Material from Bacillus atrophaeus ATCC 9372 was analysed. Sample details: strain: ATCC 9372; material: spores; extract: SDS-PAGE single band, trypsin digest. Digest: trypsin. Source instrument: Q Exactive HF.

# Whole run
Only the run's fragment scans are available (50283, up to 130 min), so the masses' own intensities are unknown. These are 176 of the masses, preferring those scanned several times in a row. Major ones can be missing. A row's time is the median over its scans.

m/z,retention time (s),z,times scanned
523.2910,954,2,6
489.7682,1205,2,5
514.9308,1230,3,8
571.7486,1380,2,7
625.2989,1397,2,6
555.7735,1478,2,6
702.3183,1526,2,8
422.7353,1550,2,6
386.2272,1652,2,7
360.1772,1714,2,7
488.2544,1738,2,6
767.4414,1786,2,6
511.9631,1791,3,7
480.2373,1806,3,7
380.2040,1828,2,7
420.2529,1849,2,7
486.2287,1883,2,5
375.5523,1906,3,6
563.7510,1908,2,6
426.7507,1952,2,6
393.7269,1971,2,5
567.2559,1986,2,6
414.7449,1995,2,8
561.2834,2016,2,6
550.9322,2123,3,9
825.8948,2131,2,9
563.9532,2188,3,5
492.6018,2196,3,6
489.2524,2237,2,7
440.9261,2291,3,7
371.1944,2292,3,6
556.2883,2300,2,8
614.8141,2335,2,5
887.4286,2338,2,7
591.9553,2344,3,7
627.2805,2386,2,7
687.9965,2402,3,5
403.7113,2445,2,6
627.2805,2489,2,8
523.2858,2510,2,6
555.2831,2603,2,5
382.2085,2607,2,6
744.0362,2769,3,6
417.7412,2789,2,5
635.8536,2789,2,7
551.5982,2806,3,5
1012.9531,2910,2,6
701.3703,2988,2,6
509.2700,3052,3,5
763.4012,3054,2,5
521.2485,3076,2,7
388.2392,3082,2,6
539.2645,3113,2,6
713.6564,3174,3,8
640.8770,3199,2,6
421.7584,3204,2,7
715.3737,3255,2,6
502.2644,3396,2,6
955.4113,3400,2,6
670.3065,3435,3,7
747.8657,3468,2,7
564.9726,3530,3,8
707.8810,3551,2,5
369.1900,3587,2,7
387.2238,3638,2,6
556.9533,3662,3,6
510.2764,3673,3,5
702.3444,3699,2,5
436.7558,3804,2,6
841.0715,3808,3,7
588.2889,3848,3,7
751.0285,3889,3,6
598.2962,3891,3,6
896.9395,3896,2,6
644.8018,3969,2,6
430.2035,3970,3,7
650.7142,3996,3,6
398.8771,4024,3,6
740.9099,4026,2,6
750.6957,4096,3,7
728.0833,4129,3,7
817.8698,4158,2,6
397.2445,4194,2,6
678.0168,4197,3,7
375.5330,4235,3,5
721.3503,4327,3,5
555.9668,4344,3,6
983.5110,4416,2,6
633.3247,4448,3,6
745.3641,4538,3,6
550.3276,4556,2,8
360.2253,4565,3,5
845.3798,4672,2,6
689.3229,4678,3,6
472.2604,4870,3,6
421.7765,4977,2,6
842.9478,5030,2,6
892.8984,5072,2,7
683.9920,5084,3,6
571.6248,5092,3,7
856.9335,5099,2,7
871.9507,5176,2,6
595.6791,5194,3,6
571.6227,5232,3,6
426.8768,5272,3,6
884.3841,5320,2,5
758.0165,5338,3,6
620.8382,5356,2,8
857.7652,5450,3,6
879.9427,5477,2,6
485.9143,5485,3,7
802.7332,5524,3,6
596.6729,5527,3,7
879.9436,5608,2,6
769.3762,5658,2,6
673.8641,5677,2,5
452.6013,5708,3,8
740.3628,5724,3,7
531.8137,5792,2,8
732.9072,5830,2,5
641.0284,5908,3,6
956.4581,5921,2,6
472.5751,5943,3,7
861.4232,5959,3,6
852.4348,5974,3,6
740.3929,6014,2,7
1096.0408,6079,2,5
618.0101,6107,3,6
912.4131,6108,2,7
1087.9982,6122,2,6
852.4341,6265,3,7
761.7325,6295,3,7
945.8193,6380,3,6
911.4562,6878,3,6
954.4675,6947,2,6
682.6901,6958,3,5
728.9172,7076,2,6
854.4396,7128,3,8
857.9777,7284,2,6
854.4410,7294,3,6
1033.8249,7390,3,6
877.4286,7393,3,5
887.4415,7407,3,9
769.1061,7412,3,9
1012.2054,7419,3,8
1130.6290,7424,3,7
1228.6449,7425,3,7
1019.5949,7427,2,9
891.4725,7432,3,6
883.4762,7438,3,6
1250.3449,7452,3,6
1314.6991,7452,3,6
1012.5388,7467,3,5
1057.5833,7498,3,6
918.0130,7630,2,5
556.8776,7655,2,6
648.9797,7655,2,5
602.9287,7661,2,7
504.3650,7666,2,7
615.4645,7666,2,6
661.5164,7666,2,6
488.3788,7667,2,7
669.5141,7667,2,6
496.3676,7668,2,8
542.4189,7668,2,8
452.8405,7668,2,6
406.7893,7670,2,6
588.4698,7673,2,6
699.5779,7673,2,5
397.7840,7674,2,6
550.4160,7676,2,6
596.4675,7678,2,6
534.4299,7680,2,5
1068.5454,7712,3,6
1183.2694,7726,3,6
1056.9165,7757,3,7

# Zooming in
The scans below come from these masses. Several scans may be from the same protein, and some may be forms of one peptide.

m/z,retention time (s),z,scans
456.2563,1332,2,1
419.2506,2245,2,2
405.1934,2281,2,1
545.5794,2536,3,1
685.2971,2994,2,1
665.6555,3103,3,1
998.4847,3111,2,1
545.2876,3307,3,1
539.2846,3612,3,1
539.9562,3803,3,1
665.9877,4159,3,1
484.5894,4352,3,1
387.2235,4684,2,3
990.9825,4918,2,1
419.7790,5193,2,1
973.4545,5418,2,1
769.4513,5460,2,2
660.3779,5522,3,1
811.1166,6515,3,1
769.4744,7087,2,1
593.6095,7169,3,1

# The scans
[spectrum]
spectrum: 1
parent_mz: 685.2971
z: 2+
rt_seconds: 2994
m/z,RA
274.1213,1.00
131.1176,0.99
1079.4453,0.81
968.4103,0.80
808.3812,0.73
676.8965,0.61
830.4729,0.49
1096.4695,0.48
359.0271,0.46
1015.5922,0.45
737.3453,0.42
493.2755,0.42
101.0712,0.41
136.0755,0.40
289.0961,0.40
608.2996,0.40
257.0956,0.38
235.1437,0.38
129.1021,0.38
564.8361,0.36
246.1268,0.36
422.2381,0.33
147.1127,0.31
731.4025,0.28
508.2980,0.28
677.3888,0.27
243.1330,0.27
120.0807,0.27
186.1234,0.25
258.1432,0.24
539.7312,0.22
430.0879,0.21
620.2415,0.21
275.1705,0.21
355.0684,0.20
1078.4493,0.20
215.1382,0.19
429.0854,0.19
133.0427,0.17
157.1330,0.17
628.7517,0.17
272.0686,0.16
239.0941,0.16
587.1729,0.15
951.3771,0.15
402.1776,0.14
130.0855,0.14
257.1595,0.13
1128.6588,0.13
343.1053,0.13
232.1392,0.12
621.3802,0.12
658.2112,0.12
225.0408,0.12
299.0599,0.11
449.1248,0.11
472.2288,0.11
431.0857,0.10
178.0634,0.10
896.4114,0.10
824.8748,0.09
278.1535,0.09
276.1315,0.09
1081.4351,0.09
Fragment annotation: 147.1127 -> y1 +K, 275.1705 -> y2 +Q, 422.2381 -> y3 +F, 493.2755 -> y4 +A, 608.2996 -> y5 +D, 737.3453 -> y6 +E, 808.3812 -> y7 +A, 968.4103 -> y8 +C[Carbamidomethyl], 1096.4695 -> y9 +Q, 628.7517 -> y10^2+ +C[Carbamidomethyl], 274.1213 -> b2 +LC[Carbamidomethyl], 402.1776 -> b3 +Q, 129.1021 -> y1-18, 130.0855 -> y1-17, 257.1595 -> y2-18, 258.1432 -> y2-17, 951.3771 -> y8-17, 1078.4493 -> y9-18, 1079.4453 -> y9-17, 539.7312 -> y9-18^2+, 620.2415 -> y10-17^2+, 246.1268 -> a2, 276.1315 -> int FQ, 289.0961 -> int C[Carbamidomethyl]Q, 449.1248 -> int C[Carbamidomethyl]QC[Carbamidomethyl], 101.0712 -> Q immonium, 120.0807 -> F immonium, 133.0427 -> C(cam) immonium
Suggested sequence: LC[Carbamidomethyl]QC[Carbamidomethyl]AEDAFQK, confident, 99%
Source protein: Methionine aminopeptidase (map, A0ABN3Z8L6)

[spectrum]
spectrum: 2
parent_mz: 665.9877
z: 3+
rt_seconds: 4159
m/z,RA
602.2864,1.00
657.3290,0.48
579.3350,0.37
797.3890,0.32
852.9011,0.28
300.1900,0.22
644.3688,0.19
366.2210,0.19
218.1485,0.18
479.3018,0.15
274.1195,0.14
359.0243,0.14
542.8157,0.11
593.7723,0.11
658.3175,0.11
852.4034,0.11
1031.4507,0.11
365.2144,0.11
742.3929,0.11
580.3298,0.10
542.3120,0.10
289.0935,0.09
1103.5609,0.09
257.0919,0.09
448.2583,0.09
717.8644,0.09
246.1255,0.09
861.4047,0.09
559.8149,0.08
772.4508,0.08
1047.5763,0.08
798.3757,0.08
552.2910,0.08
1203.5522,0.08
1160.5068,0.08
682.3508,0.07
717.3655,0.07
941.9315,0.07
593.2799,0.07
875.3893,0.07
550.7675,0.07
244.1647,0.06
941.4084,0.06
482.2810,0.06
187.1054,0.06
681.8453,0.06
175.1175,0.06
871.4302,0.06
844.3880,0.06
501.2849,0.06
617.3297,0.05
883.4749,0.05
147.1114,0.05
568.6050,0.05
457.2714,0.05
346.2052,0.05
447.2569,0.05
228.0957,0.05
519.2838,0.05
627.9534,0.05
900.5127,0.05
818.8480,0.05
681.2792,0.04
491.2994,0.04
Fragment annotation: 147.1114 -> y1 +K, 218.1485 -> y2 +A, 346.2052 -> y3 +Q, 644.3688 -> y6 +GLQ, 772.4508 -> y7 +K, 900.5127 -> y8 +Q, 1047.5763 -> y9 +F, 559.8149 -> y10^2+ +A, 617.3297 -> y11^2+ +D, 681.8453 -> y12^2+ +E, 717.3655 -> y13^2+ +A, 797.3890 -> y14^2+ +C[Carbamidomethyl], 861.4047 -> y15^2+ +Q, 941.4084 -> y16^2+ +C[Carbamidomethyl], 627.9534 -> y16^3+, 274.1195 -> b2 +LC[Carbamidomethyl], 883.4749 -> y8-17, 852.4034 -> y15-18^2+, 852.9011 -> y15-17^2+, 246.1255 -> a2, 682.3508 -> y12^2+ isotope, 717.8644 -> y13^2+ isotope
Suggested sequence: LC[Carbamidomethyl]QC[Carbamidomethyl]AEDAFQKGLQQAK at M+1, confident, 99%
Source protein: Methionine aminopeptidase (map, A0ABN3Z8L6)

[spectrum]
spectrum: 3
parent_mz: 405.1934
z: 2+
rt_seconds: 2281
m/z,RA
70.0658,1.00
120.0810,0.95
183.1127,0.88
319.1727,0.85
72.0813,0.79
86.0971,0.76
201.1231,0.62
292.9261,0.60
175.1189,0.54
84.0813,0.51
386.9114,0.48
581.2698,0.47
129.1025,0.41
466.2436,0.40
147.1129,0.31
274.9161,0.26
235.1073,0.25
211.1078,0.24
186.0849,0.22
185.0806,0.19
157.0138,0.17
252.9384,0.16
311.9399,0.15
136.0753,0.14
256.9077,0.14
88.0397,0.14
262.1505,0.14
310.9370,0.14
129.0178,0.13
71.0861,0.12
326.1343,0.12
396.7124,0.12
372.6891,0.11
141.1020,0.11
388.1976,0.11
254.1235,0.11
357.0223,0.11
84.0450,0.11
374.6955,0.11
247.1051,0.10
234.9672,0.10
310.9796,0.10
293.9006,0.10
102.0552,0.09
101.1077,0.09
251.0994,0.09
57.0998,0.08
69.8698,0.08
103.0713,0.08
Fragment annotation: 175.1189 -> y1 +R, 262.1505 -> y2 +S, 319.1727 -> y3 +G, 466.2436 -> y4 +F, 581.2698 -> y5 +D, 211.1078 -> b2-18, 326.1343 -> b3-18, 102.0552 -> a1, 201.1231 -> a2, 72.0813 -> V immonium, 84.0450 -> E-18 immonium, 88.0397 -> D immonium, 120.0810 -> F immonium
Suggested sequence: EVDFGSR, confident, 99%
Source protein: Ribosomal RNA methyltransferase (BATR1942_19140, A0ABM5M3L5)

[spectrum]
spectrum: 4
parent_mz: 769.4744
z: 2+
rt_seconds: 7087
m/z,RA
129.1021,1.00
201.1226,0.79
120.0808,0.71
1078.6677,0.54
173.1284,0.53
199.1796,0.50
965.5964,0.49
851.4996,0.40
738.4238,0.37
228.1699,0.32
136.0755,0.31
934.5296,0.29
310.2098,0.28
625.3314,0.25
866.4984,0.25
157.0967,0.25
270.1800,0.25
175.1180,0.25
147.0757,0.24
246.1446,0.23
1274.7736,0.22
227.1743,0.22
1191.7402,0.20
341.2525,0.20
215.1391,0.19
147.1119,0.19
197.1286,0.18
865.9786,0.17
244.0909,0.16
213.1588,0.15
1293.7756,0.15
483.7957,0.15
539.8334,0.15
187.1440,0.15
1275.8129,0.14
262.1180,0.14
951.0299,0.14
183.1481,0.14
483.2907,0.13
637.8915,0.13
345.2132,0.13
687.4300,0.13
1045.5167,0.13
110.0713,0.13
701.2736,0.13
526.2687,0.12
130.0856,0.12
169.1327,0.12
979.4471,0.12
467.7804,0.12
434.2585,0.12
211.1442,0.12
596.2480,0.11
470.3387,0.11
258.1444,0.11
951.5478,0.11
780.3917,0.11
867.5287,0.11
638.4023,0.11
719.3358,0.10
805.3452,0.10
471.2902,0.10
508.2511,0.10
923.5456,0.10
Fragment annotation: 147.0757 -> y2 +GA, 246.1446 -> y3 +V, 228.1699 -> b2 +VK, 341.2525 -> b3 +L, 965.5964 -> b9, 483.2907 -> b9^2+, 1078.6677 -> b10 +L, 539.8334 -> b10^2+, 1191.7402 -> b11 +I, 211.1442 -> b2-17, 1274.7736 -> b12-18, 637.8915 -> b12-18^2+, 638.4023 -> b12-17^2+, 687.4300 -> b13-18^2+, 258.1444 -> int TVG, 526.2687 -> int PPMSI, 625.3314 -> int PPMSIV, 483.7957 -> b9^2+ isotope
Suggested sequence: VKLPPMSIVLITVGA, confident, 99%
Source protein: non-reducing end alpha-L-arabinofuranosidase (BATR1942_12015, A0ABM5LZJ5)

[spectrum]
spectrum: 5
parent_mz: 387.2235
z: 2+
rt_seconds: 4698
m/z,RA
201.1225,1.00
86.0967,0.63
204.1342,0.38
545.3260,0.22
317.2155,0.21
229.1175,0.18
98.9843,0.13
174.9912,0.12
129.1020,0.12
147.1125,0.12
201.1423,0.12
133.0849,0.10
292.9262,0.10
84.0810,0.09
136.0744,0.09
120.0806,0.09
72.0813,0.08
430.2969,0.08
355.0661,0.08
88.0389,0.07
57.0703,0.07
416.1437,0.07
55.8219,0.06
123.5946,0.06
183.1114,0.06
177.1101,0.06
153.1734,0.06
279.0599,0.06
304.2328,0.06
Fragment annotation: 147.1125 -> y1 +K, 204.1342 -> y2 +G, 317.2155 -> y3 +I, 430.2969 -> y4 +L, 545.3260 -> y5 +D, 229.1175 -> b2 +DL, 129.1020 -> y1-18, 88.0389 -> a1, 201.1225 -> a2, 84.0810 -> K-17 immonium, 86.0967 -> L/I immonium
Suggested sequence: DLDLIGK, confident, 99%
Source protein: Methionine aminopeptidase (map, A0ABN3Z8L6)

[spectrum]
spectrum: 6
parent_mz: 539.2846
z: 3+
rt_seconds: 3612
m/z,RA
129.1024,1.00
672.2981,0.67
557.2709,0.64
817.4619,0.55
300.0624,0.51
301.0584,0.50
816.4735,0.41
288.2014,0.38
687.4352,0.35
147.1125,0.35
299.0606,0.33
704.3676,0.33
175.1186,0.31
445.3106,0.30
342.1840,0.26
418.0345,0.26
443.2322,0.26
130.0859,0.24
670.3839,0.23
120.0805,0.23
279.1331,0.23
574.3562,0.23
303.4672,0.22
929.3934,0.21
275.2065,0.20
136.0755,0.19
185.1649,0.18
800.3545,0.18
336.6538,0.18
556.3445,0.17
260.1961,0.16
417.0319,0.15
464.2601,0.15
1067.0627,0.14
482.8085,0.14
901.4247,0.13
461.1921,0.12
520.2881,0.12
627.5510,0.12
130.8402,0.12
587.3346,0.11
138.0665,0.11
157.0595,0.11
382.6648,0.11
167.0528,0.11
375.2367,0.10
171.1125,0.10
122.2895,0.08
Fragment annotation: 147.1125 -> y1 +K, 275.2065 -> y2 +K, 445.3106 -> y4 +GL, 574.3562 -> y5 +E, 687.4352 -> y6 +L, 816.4735 -> y7 +E, 672.2981 -> b6, 800.3545 -> b7 +Q, 929.3934 -> b8 +E, 129.1024 -> y1-18, 130.0859 -> y1-17, 556.3445 -> y5-18, 464.2601 -> y8-17^2+, 342.1840 -> b3-18, 443.2322 -> b4-18, 557.2709 -> b5-18
Suggested sequence: M[Oxidation]IVTND[Dehydrated]QELEGLKK, possible, 55% / M[Oxidation]IVT[Dehydrated]NDQELEGLKK, unlikely, 25%
Positional isomers that this scan does not fully resolve.
Source protein: Methionine aminopeptidase (map, A0ABN3Z8L6), if the peptide is right

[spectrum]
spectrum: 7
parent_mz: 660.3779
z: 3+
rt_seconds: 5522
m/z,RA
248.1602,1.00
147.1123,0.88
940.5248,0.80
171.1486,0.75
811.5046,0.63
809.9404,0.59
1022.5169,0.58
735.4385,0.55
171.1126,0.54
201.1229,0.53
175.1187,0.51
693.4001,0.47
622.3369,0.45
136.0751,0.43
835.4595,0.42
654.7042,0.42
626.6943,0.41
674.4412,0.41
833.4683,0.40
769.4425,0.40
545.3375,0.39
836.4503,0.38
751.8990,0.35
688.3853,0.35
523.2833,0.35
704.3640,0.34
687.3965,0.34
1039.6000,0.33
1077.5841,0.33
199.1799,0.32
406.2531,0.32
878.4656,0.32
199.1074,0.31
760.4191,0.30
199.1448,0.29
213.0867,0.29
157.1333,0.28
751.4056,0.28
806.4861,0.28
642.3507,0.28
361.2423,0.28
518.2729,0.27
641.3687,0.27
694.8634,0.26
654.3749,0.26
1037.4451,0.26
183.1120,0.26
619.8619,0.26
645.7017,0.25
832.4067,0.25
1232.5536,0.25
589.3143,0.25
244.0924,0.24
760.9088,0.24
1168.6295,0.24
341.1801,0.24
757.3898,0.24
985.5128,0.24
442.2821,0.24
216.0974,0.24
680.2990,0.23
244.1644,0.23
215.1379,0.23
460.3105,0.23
Fragment annotation: 147.1123 -> y1 +K, 248.1602 -> y2 +T, 361.2423 -> y3 +I, 460.3105 -> y4 +V, 674.4412 -> y6 +TI, 811.5046 -> y7 +H, 406.2531 -> y7^2+, 1039.6000 -> y9 +VE, 619.8619 -> y11^2+ +AQ, 769.4425 -> y14^2+ +SLV, 626.6943 -> y17^3+ +PDK, 199.1074 -> b2 +TP, 642.3507 -> b6, 940.5248 -> b9 +VAQ, 1168.6295 -> b11 +VE, 760.4191 -> b14^2+ +HTI, 809.9404 -> b15^2+ +V, 694.8634 -> b13-18^2+, 751.4056 -> b14-18^2+, 751.8990 -> b14-17^2+, 171.1126 -> a2, 654.3749 -> parent-18^3+, 654.7042 -> parent-17^3+, 341.1801 -> int PDK
Suggested sequence: TPDKSLVAQVEHTIVITK, confident, 99%
Source protein: Methionine aminopeptidase (map, A0ABN3Z8L6)

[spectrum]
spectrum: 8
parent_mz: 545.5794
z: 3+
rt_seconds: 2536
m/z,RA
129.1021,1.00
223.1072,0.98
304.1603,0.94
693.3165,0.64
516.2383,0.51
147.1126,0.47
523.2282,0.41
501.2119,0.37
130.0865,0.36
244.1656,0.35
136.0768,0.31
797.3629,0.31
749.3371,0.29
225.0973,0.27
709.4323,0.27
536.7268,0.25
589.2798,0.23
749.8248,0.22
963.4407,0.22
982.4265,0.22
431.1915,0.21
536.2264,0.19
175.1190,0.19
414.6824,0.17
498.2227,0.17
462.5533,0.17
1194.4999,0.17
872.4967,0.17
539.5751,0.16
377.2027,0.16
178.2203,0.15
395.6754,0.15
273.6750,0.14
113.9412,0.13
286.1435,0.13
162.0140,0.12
Fragment annotation: 175.1190 -> y1 +R, 304.1603 -> y2 +E, 516.2383 -> y4 +PD, 749.3371 -> y12^2+, 225.0973 -> b2 +HS, 498.2227 -> y4-18, 539.5751 -> parent-18^3+, 136.0768 -> Y immonium
Suggested sequence: HSTIMDRYDPDER, probable, 90%
Source protein: non-reducing end alpha-L-arabinofuranosidase (BATR1942_12015, A0ABM5LZJ5)

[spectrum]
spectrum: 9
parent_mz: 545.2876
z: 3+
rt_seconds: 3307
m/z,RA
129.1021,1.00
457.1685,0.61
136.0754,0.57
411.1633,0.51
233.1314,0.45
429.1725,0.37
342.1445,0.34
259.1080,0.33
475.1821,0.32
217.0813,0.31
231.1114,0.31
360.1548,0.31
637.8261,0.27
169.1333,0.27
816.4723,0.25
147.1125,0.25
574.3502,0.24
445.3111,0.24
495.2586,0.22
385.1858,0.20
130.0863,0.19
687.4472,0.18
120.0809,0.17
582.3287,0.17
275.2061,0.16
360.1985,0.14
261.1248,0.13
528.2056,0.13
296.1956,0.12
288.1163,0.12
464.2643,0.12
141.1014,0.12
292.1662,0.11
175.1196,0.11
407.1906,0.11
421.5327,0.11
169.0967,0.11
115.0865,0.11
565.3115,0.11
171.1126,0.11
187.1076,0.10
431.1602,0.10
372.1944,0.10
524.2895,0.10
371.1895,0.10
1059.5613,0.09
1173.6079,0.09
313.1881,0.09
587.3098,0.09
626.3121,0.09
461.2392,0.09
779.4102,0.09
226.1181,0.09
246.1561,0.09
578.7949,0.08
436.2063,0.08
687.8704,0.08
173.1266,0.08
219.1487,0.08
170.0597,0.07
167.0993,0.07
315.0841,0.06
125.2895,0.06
Fragment annotation: 147.1125 -> y1 +K, 275.2061 -> y2 +K, 445.3111 -> y4 +GL, 574.3502 -> y5 +E, 687.4472 -> y6 +L, 816.4723 -> y7 +E, 1059.5613 -> y9 +DQ, 1173.6079 -> y10 +N, 587.3098 -> y10^2+, 637.8261 -> y11^2+ +T, 261.1248 -> b2 +M[Oxidation]I, 360.1985 -> b3 +V, 461.2392 -> b4 +T, 129.1021 -> y1-18, 130.0863 -> y1-17, 464.2643 -> y8-17^2+, 578.7949 -> y10-17^2+, 296.1956 -> b3-64, 626.3121 -> b6-64, 233.1314 -> a2, 371.1895 -> int QEL
Suggested sequence: M[Oxidation]IVTNDQELEGLKK, confident, 99%
Source protein: Methionine aminopeptidase (map, A0ABN3Z8L6)

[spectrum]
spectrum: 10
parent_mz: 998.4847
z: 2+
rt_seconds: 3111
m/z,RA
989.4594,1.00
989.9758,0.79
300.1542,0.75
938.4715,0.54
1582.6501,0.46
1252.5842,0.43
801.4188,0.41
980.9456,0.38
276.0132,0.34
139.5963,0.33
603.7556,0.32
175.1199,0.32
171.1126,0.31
Fragment annotation: 175.1199 -> y1 +R, 801.4188 -> y7, 938.4715 -> y8 +H, 1252.5842 -> y11 +NAE, 171.1126 -> b2 +AV, 300.1542 -> b3 +E, 989.4594 -> parent-17^2+
Suggested sequence: AVELSNENAEHNGIENVR at M+1, probable, 90%
Source protein: Ribosomal RNA methyltransferase (BATR1942_19140, A0ABM5M3L5)

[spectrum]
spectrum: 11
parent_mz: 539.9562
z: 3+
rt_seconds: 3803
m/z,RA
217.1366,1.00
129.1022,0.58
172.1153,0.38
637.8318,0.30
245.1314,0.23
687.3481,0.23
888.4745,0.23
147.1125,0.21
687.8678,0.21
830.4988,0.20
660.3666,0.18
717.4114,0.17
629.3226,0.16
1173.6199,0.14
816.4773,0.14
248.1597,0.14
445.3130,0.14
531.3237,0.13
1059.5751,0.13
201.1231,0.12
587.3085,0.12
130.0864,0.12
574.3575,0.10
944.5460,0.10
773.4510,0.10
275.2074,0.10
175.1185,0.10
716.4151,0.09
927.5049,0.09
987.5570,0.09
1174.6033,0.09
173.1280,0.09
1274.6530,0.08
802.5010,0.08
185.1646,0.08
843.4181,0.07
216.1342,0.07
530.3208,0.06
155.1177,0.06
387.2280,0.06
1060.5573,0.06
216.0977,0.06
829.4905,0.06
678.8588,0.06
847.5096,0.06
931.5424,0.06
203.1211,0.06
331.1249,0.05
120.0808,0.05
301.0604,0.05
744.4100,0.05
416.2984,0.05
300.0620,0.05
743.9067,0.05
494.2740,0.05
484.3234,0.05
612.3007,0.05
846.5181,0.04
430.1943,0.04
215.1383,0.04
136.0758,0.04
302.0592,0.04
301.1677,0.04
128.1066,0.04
Compared with scan 9, the neutral mass is about 15.99 Da lighter. Shared peaks include that scan's y2, y4, y5, y7, y9, y10, y10^2+ and y11^2+. Moved by the same mass: that scan's b2 to 245.1314.
Fragment annotation: 147.1125 -> y1 +K, 275.2074 -> y2 +K, 445.3130 -> y4 +GL, 574.3575 -> y5 +E, 816.4773 -> y7 +EL, 944.5460 -> y8 +Q, 1059.5751 -> y9 +D, 1173.6199 -> y10 +N, 587.3085 -> y10^2+, 1274.6530 -> y11 +T, 637.8318 -> y11^2+, 743.9067 -> y13^2+ +IV, 245.1314 -> b2 +MI, 129.1022 -> y1-18, 130.0864 -> y1-17, 927.5049 -> y8-17, 629.3226 -> y11-17^2+, 678.8588 -> y12-17^2+, 217.1366 -> a2, 173.1280 -> int VT-28, 201.1231 -> int VT, 216.0977 -> int TN, 331.1249 -> int TND, 430.1943 -> int VTND, 744.4100 -> y13^2+ isotope
Suggested sequence: MIVTNDQELEGLKK, confident, 99%
Source protein: Methionine aminopeptidase (map, A0ABN3Z8L6)
Probable second peptide in the scan: SKENGLVDLEDLKR [z=3] - 175.1185 -> y1, 216.1342 -> b2, 416.2984 -> y3, 531.3237 -> y4, 660.3666 -> y5, 773.4510 -> y6, 843.4181 -> b8, 888.4745 -> y7

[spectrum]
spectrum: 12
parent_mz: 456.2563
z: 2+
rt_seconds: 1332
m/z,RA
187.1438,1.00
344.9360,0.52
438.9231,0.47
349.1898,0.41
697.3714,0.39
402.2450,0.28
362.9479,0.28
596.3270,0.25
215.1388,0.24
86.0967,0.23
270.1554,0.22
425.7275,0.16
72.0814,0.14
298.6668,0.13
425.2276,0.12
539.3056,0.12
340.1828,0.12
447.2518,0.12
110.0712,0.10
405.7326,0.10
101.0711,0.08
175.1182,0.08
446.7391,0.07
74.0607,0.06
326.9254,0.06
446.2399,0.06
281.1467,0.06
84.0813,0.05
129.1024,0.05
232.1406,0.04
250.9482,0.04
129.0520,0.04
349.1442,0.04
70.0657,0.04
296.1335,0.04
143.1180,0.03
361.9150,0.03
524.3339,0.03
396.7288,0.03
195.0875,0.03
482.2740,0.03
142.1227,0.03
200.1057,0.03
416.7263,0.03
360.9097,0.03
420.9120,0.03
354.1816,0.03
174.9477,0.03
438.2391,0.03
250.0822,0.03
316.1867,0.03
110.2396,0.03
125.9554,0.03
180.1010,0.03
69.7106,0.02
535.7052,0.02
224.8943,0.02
Fragment annotation: 175.1182 -> y1 +R, 232.1406 -> y2 +G, 402.2450 -> y4 +GI, 539.3056 -> y5 +H, 270.1554 -> y5^2+, 596.3270 -> y6 +G, 298.6668 -> y6^2+, 697.3714 -> y7 +T, 349.1898 -> y7^2+, 405.7326 -> y8^2+ +L, 215.1388 -> b2 +TL, 316.1867 -> b3 +T, 340.1828 -> y7-18^2+, 396.7288 -> y8-18^2+, 74.0607 -> a1, 187.1438 -> a2, 447.2518 -> parent-18^2+, 195.0875 -> int GH, 296.1335 -> int TGH, 86.0967 -> L/I immonium, 110.0712 -> H immonium
Suggested sequence: TLTGHGIGR, confident, 99%
Source protein: Methionine aminopeptidase (map, A0ABN3Z8L6)

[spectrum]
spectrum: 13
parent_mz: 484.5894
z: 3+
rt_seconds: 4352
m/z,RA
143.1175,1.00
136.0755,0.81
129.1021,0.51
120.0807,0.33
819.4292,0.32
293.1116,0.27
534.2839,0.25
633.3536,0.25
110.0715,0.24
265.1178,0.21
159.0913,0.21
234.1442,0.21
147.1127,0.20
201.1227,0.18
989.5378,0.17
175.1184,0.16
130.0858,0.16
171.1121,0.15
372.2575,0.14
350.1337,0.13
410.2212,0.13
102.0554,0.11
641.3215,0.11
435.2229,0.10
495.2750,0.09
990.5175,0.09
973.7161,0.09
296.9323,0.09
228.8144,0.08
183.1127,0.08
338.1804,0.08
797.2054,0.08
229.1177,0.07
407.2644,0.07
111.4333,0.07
Fragment annotation: 147.1127 -> y1 +K, 234.1442 -> y2 +S, 534.2839 -> y5 +GKD, 633.3536 -> y6 +V, 819.4292 -> y7 +W, 410.2212 -> y7^2+, 989.5378 -> y9 +GI, 495.2750 -> y9^2+, 641.3215 -> y11^2+ +YE, 171.1121 -> b2 +GI, 129.1021 -> y1-18, 130.0858 -> y1-17, 143.1175 -> a2, 265.1178 -> int YE-28, 293.1116 -> int YE, 350.1337 -> int YEG, 102.0554 -> E immonium, 136.0755 -> Y immonium, 159.0913 -> W immonium
Suggested sequence: GIYEGIWVGKDSK, confident, 99%
Source protein: non-reducing end alpha-L-arabinofuranosidase (BATR1942_12015, A0ABM5LZJ5)

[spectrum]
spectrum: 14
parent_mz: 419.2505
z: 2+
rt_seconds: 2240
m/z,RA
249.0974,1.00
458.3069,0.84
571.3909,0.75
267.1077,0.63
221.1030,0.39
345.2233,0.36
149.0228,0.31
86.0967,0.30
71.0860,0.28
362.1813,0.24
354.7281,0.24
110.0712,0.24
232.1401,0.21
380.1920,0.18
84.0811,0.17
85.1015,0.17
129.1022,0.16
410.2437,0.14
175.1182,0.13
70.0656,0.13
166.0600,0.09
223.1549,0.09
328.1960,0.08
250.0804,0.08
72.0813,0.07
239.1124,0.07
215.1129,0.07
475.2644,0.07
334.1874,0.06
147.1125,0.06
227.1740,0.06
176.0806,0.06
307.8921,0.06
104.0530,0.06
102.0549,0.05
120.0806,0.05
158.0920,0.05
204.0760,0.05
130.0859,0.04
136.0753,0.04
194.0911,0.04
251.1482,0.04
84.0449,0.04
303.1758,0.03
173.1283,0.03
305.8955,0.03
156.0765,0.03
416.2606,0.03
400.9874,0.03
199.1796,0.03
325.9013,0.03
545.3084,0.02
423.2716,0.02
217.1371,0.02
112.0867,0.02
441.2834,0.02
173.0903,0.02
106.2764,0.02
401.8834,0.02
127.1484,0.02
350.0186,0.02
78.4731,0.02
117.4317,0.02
Fragment annotation: 175.1182 -> y1 +R, 458.3069 -> y4 +ALV, 571.3909 -> y5 +I, 354.7281 -> y6^2+ +H, 267.1077 -> b2 +EH, 380.1920 -> b3 +I, 158.0920 -> y1-17, 441.2834 -> y4-17, 249.0974 -> b2-18, 362.1813 -> b3-18, 102.0549 -> a1, 239.1124 -> a2, 410.2437 -> parent-18^2+, 223.1549 -> int HI-28, 251.1482 -> int HI, 72.0813 -> V immonium, 84.0449 -> E-18 immonium, 86.0967 -> L/I immonium, 110.0712 -> H immonium, 112.0867 -> R-17 immonium
Suggested sequence: EHIALVR, likely, 65%

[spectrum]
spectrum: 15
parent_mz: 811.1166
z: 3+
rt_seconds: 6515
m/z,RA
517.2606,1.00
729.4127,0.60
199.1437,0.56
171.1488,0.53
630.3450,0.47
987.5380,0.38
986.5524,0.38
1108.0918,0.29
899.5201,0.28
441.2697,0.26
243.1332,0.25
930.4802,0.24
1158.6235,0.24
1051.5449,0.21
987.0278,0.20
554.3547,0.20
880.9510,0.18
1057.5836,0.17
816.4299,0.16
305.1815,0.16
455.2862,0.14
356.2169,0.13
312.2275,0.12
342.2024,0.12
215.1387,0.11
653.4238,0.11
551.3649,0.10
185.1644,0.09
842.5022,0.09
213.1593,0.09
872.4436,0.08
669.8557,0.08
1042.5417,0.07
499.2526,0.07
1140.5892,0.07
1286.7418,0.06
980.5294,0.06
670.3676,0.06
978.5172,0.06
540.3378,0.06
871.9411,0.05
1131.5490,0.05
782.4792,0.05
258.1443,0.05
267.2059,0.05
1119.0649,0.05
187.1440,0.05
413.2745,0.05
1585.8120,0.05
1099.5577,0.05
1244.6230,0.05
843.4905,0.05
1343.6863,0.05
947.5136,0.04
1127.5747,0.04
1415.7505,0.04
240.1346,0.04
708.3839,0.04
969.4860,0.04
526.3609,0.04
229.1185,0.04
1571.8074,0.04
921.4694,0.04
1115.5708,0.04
Fragment annotation: no assignments
Suggested sequence: unassigned

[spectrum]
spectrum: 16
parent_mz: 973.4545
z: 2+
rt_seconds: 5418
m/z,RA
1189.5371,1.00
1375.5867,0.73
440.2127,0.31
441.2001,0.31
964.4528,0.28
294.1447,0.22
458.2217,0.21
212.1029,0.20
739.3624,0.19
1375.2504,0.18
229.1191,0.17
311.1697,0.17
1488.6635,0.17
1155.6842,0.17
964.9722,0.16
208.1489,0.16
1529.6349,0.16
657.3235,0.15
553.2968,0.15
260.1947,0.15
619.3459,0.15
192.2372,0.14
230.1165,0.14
Fragment annotation: 260.1947 -> y2 +IK, 619.3459 -> y5 +MVE, 1189.5371 -> y10, 1375.5867 -> y12 +GE, 1488.6635 -> y13 +I, 230.1165 -> b2 +QT, 458.2217 -> b4 +VE, 212.1029 -> b2-18, 311.1697 -> b3-18, 440.2127 -> b4-18, 441.2001 -> b4-17, 553.2968 -> b5-18, 739.3624 -> b7-18, 964.4528 -> parent-18^2+, 229.1191 -> int VE
Suggested sequence: QTVEIGEPDENDMVEIK, probable, 90%
Source protein: ABC transporter component (BATR1942_14575, A0ABM5M1C3)

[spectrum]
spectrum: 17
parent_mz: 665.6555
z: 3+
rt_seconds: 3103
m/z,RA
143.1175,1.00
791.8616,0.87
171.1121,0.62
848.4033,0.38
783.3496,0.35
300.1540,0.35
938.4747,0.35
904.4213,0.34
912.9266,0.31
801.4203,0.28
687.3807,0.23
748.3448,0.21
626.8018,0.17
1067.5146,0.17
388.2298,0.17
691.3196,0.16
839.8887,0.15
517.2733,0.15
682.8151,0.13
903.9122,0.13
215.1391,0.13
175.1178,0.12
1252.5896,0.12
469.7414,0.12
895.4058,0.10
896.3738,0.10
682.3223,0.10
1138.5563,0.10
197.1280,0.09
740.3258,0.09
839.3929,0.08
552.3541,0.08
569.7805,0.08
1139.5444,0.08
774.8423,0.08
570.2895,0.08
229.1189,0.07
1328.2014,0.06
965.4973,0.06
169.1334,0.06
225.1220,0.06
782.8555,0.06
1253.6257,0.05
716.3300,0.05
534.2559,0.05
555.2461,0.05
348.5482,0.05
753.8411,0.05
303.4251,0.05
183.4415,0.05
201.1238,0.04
Fragment annotation: 175.1178 -> y1 +R, 388.2298 -> y3 +NV, 517.2733 -> y4 +E, 687.3807 -> y6 +GI, 801.4203 -> y7 +N, 938.4747 -> y8 +H, 469.7414 -> y8^2+, 1067.5146 -> y9 +E, 534.2559 -> y9^2+, 1138.5563 -> y10 +A, 569.7805 -> y10^2+, 1252.5896 -> y11 +N, 626.8018 -> y11^2+, 691.3196 -> y12^2+ +E, 748.3448 -> y13^2+ +N, 791.8616 -> y14^2+ +S, 848.4033 -> y15^2+ +L, 912.9266 -> y16^2+ +E, 171.1121 -> b2 +AV, 300.1540 -> b3 +E, 682.3223 -> y12-18^2+, 682.8151 -> y12-17^2+, 782.8555 -> y14-18^2+, 783.3496 -> y14-17^2+, 839.8887 -> y15-17^2+, 903.9122 -> y16-18^2+, 839.3929 -> b8-18, 143.1175 -> a2, 201.1238 -> int LS, 229.1189 -> int VE
Suggested sequence: AVELSNENAEHNGIENVR, confident, 99%
Source protein: Ribosomal RNA methyltransferase (BATR1942_19140, A0ABM5M3L5)

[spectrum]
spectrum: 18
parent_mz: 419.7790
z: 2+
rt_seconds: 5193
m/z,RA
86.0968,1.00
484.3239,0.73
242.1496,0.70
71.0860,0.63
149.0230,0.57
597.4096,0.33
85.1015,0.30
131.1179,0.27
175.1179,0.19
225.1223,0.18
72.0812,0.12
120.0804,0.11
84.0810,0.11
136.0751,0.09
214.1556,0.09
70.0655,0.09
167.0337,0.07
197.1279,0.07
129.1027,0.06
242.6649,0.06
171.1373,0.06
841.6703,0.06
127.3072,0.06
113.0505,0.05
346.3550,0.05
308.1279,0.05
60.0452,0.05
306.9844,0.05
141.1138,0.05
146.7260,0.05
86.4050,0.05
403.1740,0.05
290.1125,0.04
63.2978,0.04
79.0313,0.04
Fragment annotation: 175.1179 -> y1 +R, 484.3239 -> y4 +PVL, 242.6649 -> y4^2+, 597.4096 -> y5 +I, 242.1496 -> b2 +LQ, 225.1223 -> b2-17, 214.1556 -> a2, 197.1279 -> int PV, 70.0655 -> P immonium, 72.0812 -> V immonium, 86.0968 -> L/I immonium
Suggested sequence: LQIPVLR, probable, 95%
Source protein: non-reducing end alpha-L-arabinofuranosidase (BATR1942_12015, A0ABM5LZJ5)

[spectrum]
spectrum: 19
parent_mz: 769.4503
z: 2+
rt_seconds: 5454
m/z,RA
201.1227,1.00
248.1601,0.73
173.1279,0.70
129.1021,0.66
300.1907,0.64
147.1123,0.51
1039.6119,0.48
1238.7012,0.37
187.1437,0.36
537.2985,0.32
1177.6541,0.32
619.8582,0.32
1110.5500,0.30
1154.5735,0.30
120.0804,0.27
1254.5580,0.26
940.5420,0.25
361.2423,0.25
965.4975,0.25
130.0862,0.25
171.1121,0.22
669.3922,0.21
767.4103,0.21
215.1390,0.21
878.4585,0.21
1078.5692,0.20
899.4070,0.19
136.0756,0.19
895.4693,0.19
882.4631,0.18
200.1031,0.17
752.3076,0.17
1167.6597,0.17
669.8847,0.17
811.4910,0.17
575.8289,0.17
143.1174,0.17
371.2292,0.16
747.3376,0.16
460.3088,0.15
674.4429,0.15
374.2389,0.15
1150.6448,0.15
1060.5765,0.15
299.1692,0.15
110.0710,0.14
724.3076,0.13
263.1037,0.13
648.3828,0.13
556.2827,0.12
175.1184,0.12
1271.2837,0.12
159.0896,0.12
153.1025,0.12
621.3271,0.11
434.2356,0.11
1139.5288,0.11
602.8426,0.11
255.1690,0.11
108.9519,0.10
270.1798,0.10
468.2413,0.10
Relative to scan 7, this peptide measures about 441.23 Da lighter. Shared peaks include that scan's y1, y2, y3, y4, y6, y7, y9 and y11^2+. Shifted by that mass: that scan's b6 to 201.1227 (b2 here).
Fragment annotation: 147.1123 -> y1 +K, 248.1601 -> y2 +T, 361.2423 -> y3 +I, 460.3088 -> y4 +V, 674.4429 -> y6 +TI, 811.4910 -> y7 +H, 940.5420 -> y8 +E, 1039.6119 -> y9 +V, 1167.6597 -> y10 +Q, 1238.7012 -> y11 +A, 619.8582 -> y11^2+, 669.3922 -> y12^2+ +V, 201.1227 -> b2 +SL, 300.1907 -> b3 +V, 371.2292 -> b4 +A, 965.4975 -> b9, 1078.5692 -> b10 +I, 1177.6541 -> b11 +V, 129.1021 -> y1-18, 130.0862 -> y1-17, 1150.6448 -> y10-17, 575.8289 -> y10-17^2+, 1060.5765 -> b10-18, 173.1279 -> a2, 143.1174 -> int VA-28, 171.1121 -> int VA, 187.1437 -> int TI-28, 200.1031 -> int AQ, 215.1390 -> int TI, 299.1692 -> int VAQ, 110.0710 -> H immonium
Suggested sequence: SLVAQVEHTIVITK, confident, 99%
Source protein: Methionine aminopeptidase (map, A0ABN3Z8L6)

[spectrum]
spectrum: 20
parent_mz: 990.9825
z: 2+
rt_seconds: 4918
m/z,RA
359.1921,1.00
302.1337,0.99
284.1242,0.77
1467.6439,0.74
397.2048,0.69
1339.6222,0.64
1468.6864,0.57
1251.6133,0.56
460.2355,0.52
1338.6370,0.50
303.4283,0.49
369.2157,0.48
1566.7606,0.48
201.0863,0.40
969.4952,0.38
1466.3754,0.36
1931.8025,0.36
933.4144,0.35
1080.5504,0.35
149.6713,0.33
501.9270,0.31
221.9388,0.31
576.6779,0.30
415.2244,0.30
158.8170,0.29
Fragment annotation: 359.1921 -> y3 +PDK, 460.2355 -> y4 +T, 1251.6133 -> y11, 1338.6370 -> y12 +S, 1566.7606 -> y14 +VE, 201.0863 -> b2 +AE, 302.1337 -> b3 +T, 415.2244 -> b4 +I, 284.1242 -> b3-18, 397.2048 -> b4-18
Suggested sequence: AETIVESGDGWTFKTPDK, probable, 90%
Source protein: Methionine aminopeptidase (map, A0ABN3Z8L6)

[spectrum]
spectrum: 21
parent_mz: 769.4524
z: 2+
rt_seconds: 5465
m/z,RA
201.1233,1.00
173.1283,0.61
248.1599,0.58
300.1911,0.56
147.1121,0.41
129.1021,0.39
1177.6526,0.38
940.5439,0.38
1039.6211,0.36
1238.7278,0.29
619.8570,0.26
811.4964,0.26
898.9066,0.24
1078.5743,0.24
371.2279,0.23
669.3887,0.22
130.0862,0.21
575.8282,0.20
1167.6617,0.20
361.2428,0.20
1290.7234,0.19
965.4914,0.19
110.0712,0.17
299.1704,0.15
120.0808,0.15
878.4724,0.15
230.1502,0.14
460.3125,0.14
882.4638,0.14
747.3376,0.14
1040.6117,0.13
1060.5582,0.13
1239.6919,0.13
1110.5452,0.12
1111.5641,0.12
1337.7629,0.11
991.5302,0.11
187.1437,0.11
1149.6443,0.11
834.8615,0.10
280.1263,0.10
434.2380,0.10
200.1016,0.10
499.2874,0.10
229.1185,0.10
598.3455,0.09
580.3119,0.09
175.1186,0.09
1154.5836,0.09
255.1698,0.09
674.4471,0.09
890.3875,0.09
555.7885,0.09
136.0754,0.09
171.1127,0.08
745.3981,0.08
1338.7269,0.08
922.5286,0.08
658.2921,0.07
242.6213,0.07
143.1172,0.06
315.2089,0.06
The same precursor as scan 19 and at about the same time. Shared peaks include that scan's y6, y7, y8, y9, y10, y11, y11^2+ and y12^2+.
Fragment annotation: 147.1121 -> y1 +K, 248.1599 -> y2 +T, 361.2428 -> y3 +I, 460.3125 -> y4 +V, 674.4471 -> y6 +TI, 811.4964 -> y7 +H, 940.5439 -> y8 +E, 1039.6211 -> y9 +V, 1167.6617 -> y10 +Q, 1238.7278 -> y11 +A, 619.8570 -> y11^2+, 1337.7629 -> y12 +V, 669.3887 -> y12^2+, 201.1233 -> b2 +SL, 300.1911 -> b3 +V, 371.2279 -> b4 +A, 499.2874 -> b5 +Q, 598.3455 -> b6 +V, 965.4914 -> b9 +EHT, 1078.5743 -> b10 +I, 1177.6526 -> b11 +V, 1290.7234 -> b12 +I, 129.1021 -> y1-18, 130.0862 -> y1-17, 230.1502 -> y2-18, 922.5286 -> y8-18, 1149.6443 -> y10-18, 575.8282 -> y10-17^2+, 1060.5582 -> b10-18, 173.1283 -> a2, 143.1172 -> int VA-28, 171.1127 -> int VA, 200.1016 -> int AQ, 229.1185 -> int VE, 299.1704 -> int VAQ, 110.0712 -> H immonium
Suggested sequence: SLVAQVEHTIVITK, confident, 99%
Source protein: Methionine aminopeptidase (map, A0ABN3Z8L6)

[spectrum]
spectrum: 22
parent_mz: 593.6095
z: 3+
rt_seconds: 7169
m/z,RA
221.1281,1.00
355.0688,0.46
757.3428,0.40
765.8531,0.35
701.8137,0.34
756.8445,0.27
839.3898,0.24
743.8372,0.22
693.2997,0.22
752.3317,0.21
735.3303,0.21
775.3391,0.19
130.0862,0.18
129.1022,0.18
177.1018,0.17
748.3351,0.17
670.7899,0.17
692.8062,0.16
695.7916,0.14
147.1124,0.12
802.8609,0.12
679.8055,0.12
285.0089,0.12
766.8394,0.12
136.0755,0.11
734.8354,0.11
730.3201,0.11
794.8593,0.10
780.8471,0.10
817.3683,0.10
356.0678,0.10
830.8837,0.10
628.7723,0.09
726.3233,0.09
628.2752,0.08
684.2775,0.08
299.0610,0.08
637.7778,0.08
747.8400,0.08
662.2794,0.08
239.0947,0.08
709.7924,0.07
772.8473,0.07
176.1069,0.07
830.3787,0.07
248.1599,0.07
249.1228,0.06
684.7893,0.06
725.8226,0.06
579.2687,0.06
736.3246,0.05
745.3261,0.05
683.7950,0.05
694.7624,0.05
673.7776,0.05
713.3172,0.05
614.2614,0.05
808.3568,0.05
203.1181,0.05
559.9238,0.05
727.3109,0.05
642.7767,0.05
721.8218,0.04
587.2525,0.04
Fragment annotation: no assignments
Suggested sequence: unidentified

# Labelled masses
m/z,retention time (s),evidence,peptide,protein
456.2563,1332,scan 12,TLTGHGIGR,map
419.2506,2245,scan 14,EHIALVR (uncertain),-
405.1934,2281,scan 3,EVDFGSR,Ribosomal RNA methyltransferase (A0ABM5M3L5)
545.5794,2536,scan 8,HSTIMDRYDPDER,non-reducing end alpha-L-arabinofuranosidase (A0ABM5LZJ5)
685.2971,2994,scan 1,LC[Carbamidomethyl]QC[Carbamidomethyl]AEDAFQK,map
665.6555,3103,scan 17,AVELSNENAEHNGIENVR,Ribosomal RNA methyltransferase (A0ABM5M3L5)
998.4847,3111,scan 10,AVELSNENAEHNGIENVR at M+1,Ribosomal RNA methyltransferase (A0ABM5M3L5)
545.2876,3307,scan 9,M[Oxidation]IVTNDQELEGLKK,map
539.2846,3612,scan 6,M[Oxidation]IVTND[Dehydrated]QELEGLKK (uncertain),"map, if the peptide is right"
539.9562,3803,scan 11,MIVTNDQELEGLKK,map
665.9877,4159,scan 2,LC[Carbamidomethyl]QC[Carbamidomethyl]AEDAFQKGLQQAK at M+1,map
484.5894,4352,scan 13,GIYEGIWVGKDSK,non-reducing end alpha-L-arabinofuranosidase (A0ABM5LZJ5)
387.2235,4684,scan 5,DLDLIGK,map
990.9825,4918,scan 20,AETIVESGDGWTFKTPDK,map
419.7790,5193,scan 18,LQIPVLR,non-reducing end alpha-L-arabinofuranosidase (A0ABM5LZJ5)
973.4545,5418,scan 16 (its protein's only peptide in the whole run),QTVEIGEPDENDMVEIK,ABC transporter component (A0ABM5M1C3) (rests on one peptide)
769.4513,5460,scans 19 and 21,SLVAQVEHTIVITK,map
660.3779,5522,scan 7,TPDKSLVAQVEHTIVITK,map
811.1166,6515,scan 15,unassigned,-
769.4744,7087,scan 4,VKLPPMSIVLITVGA,non-reducing end alpha-L-arabinofuranosidase (A0ABM5LZJ5)
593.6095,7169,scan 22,unassigned,-

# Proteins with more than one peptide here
- Scans 1, 2, 5, 7, 9, 11, 12, 19, 20 and 21: 8 peptides of Methionine aminopeptidase (map, A0ABN3Z8L6). These scans cover residues 1-14, 38-44, 122-138, 164-172 and 209-240 of its 249 residues. Scan 6 may belong here too.
- Scans 3, 10 and 17: 2 peptides of Ribosomal RNA methyltransferase (BATR1942_19140, A0ABM5M3L5). These scans cover residues 41-47 and 94-111 of its 201 residues.
- Scans 4, 8, 13 and 18: 4 peptides of non-reducing end alpha-L-arabinofuranosidase (BATR1942_12015, A0ABM5LZJ5). These scans cover residues 32-44, 62-68, 276-288 and 479-493 of its 493 residues.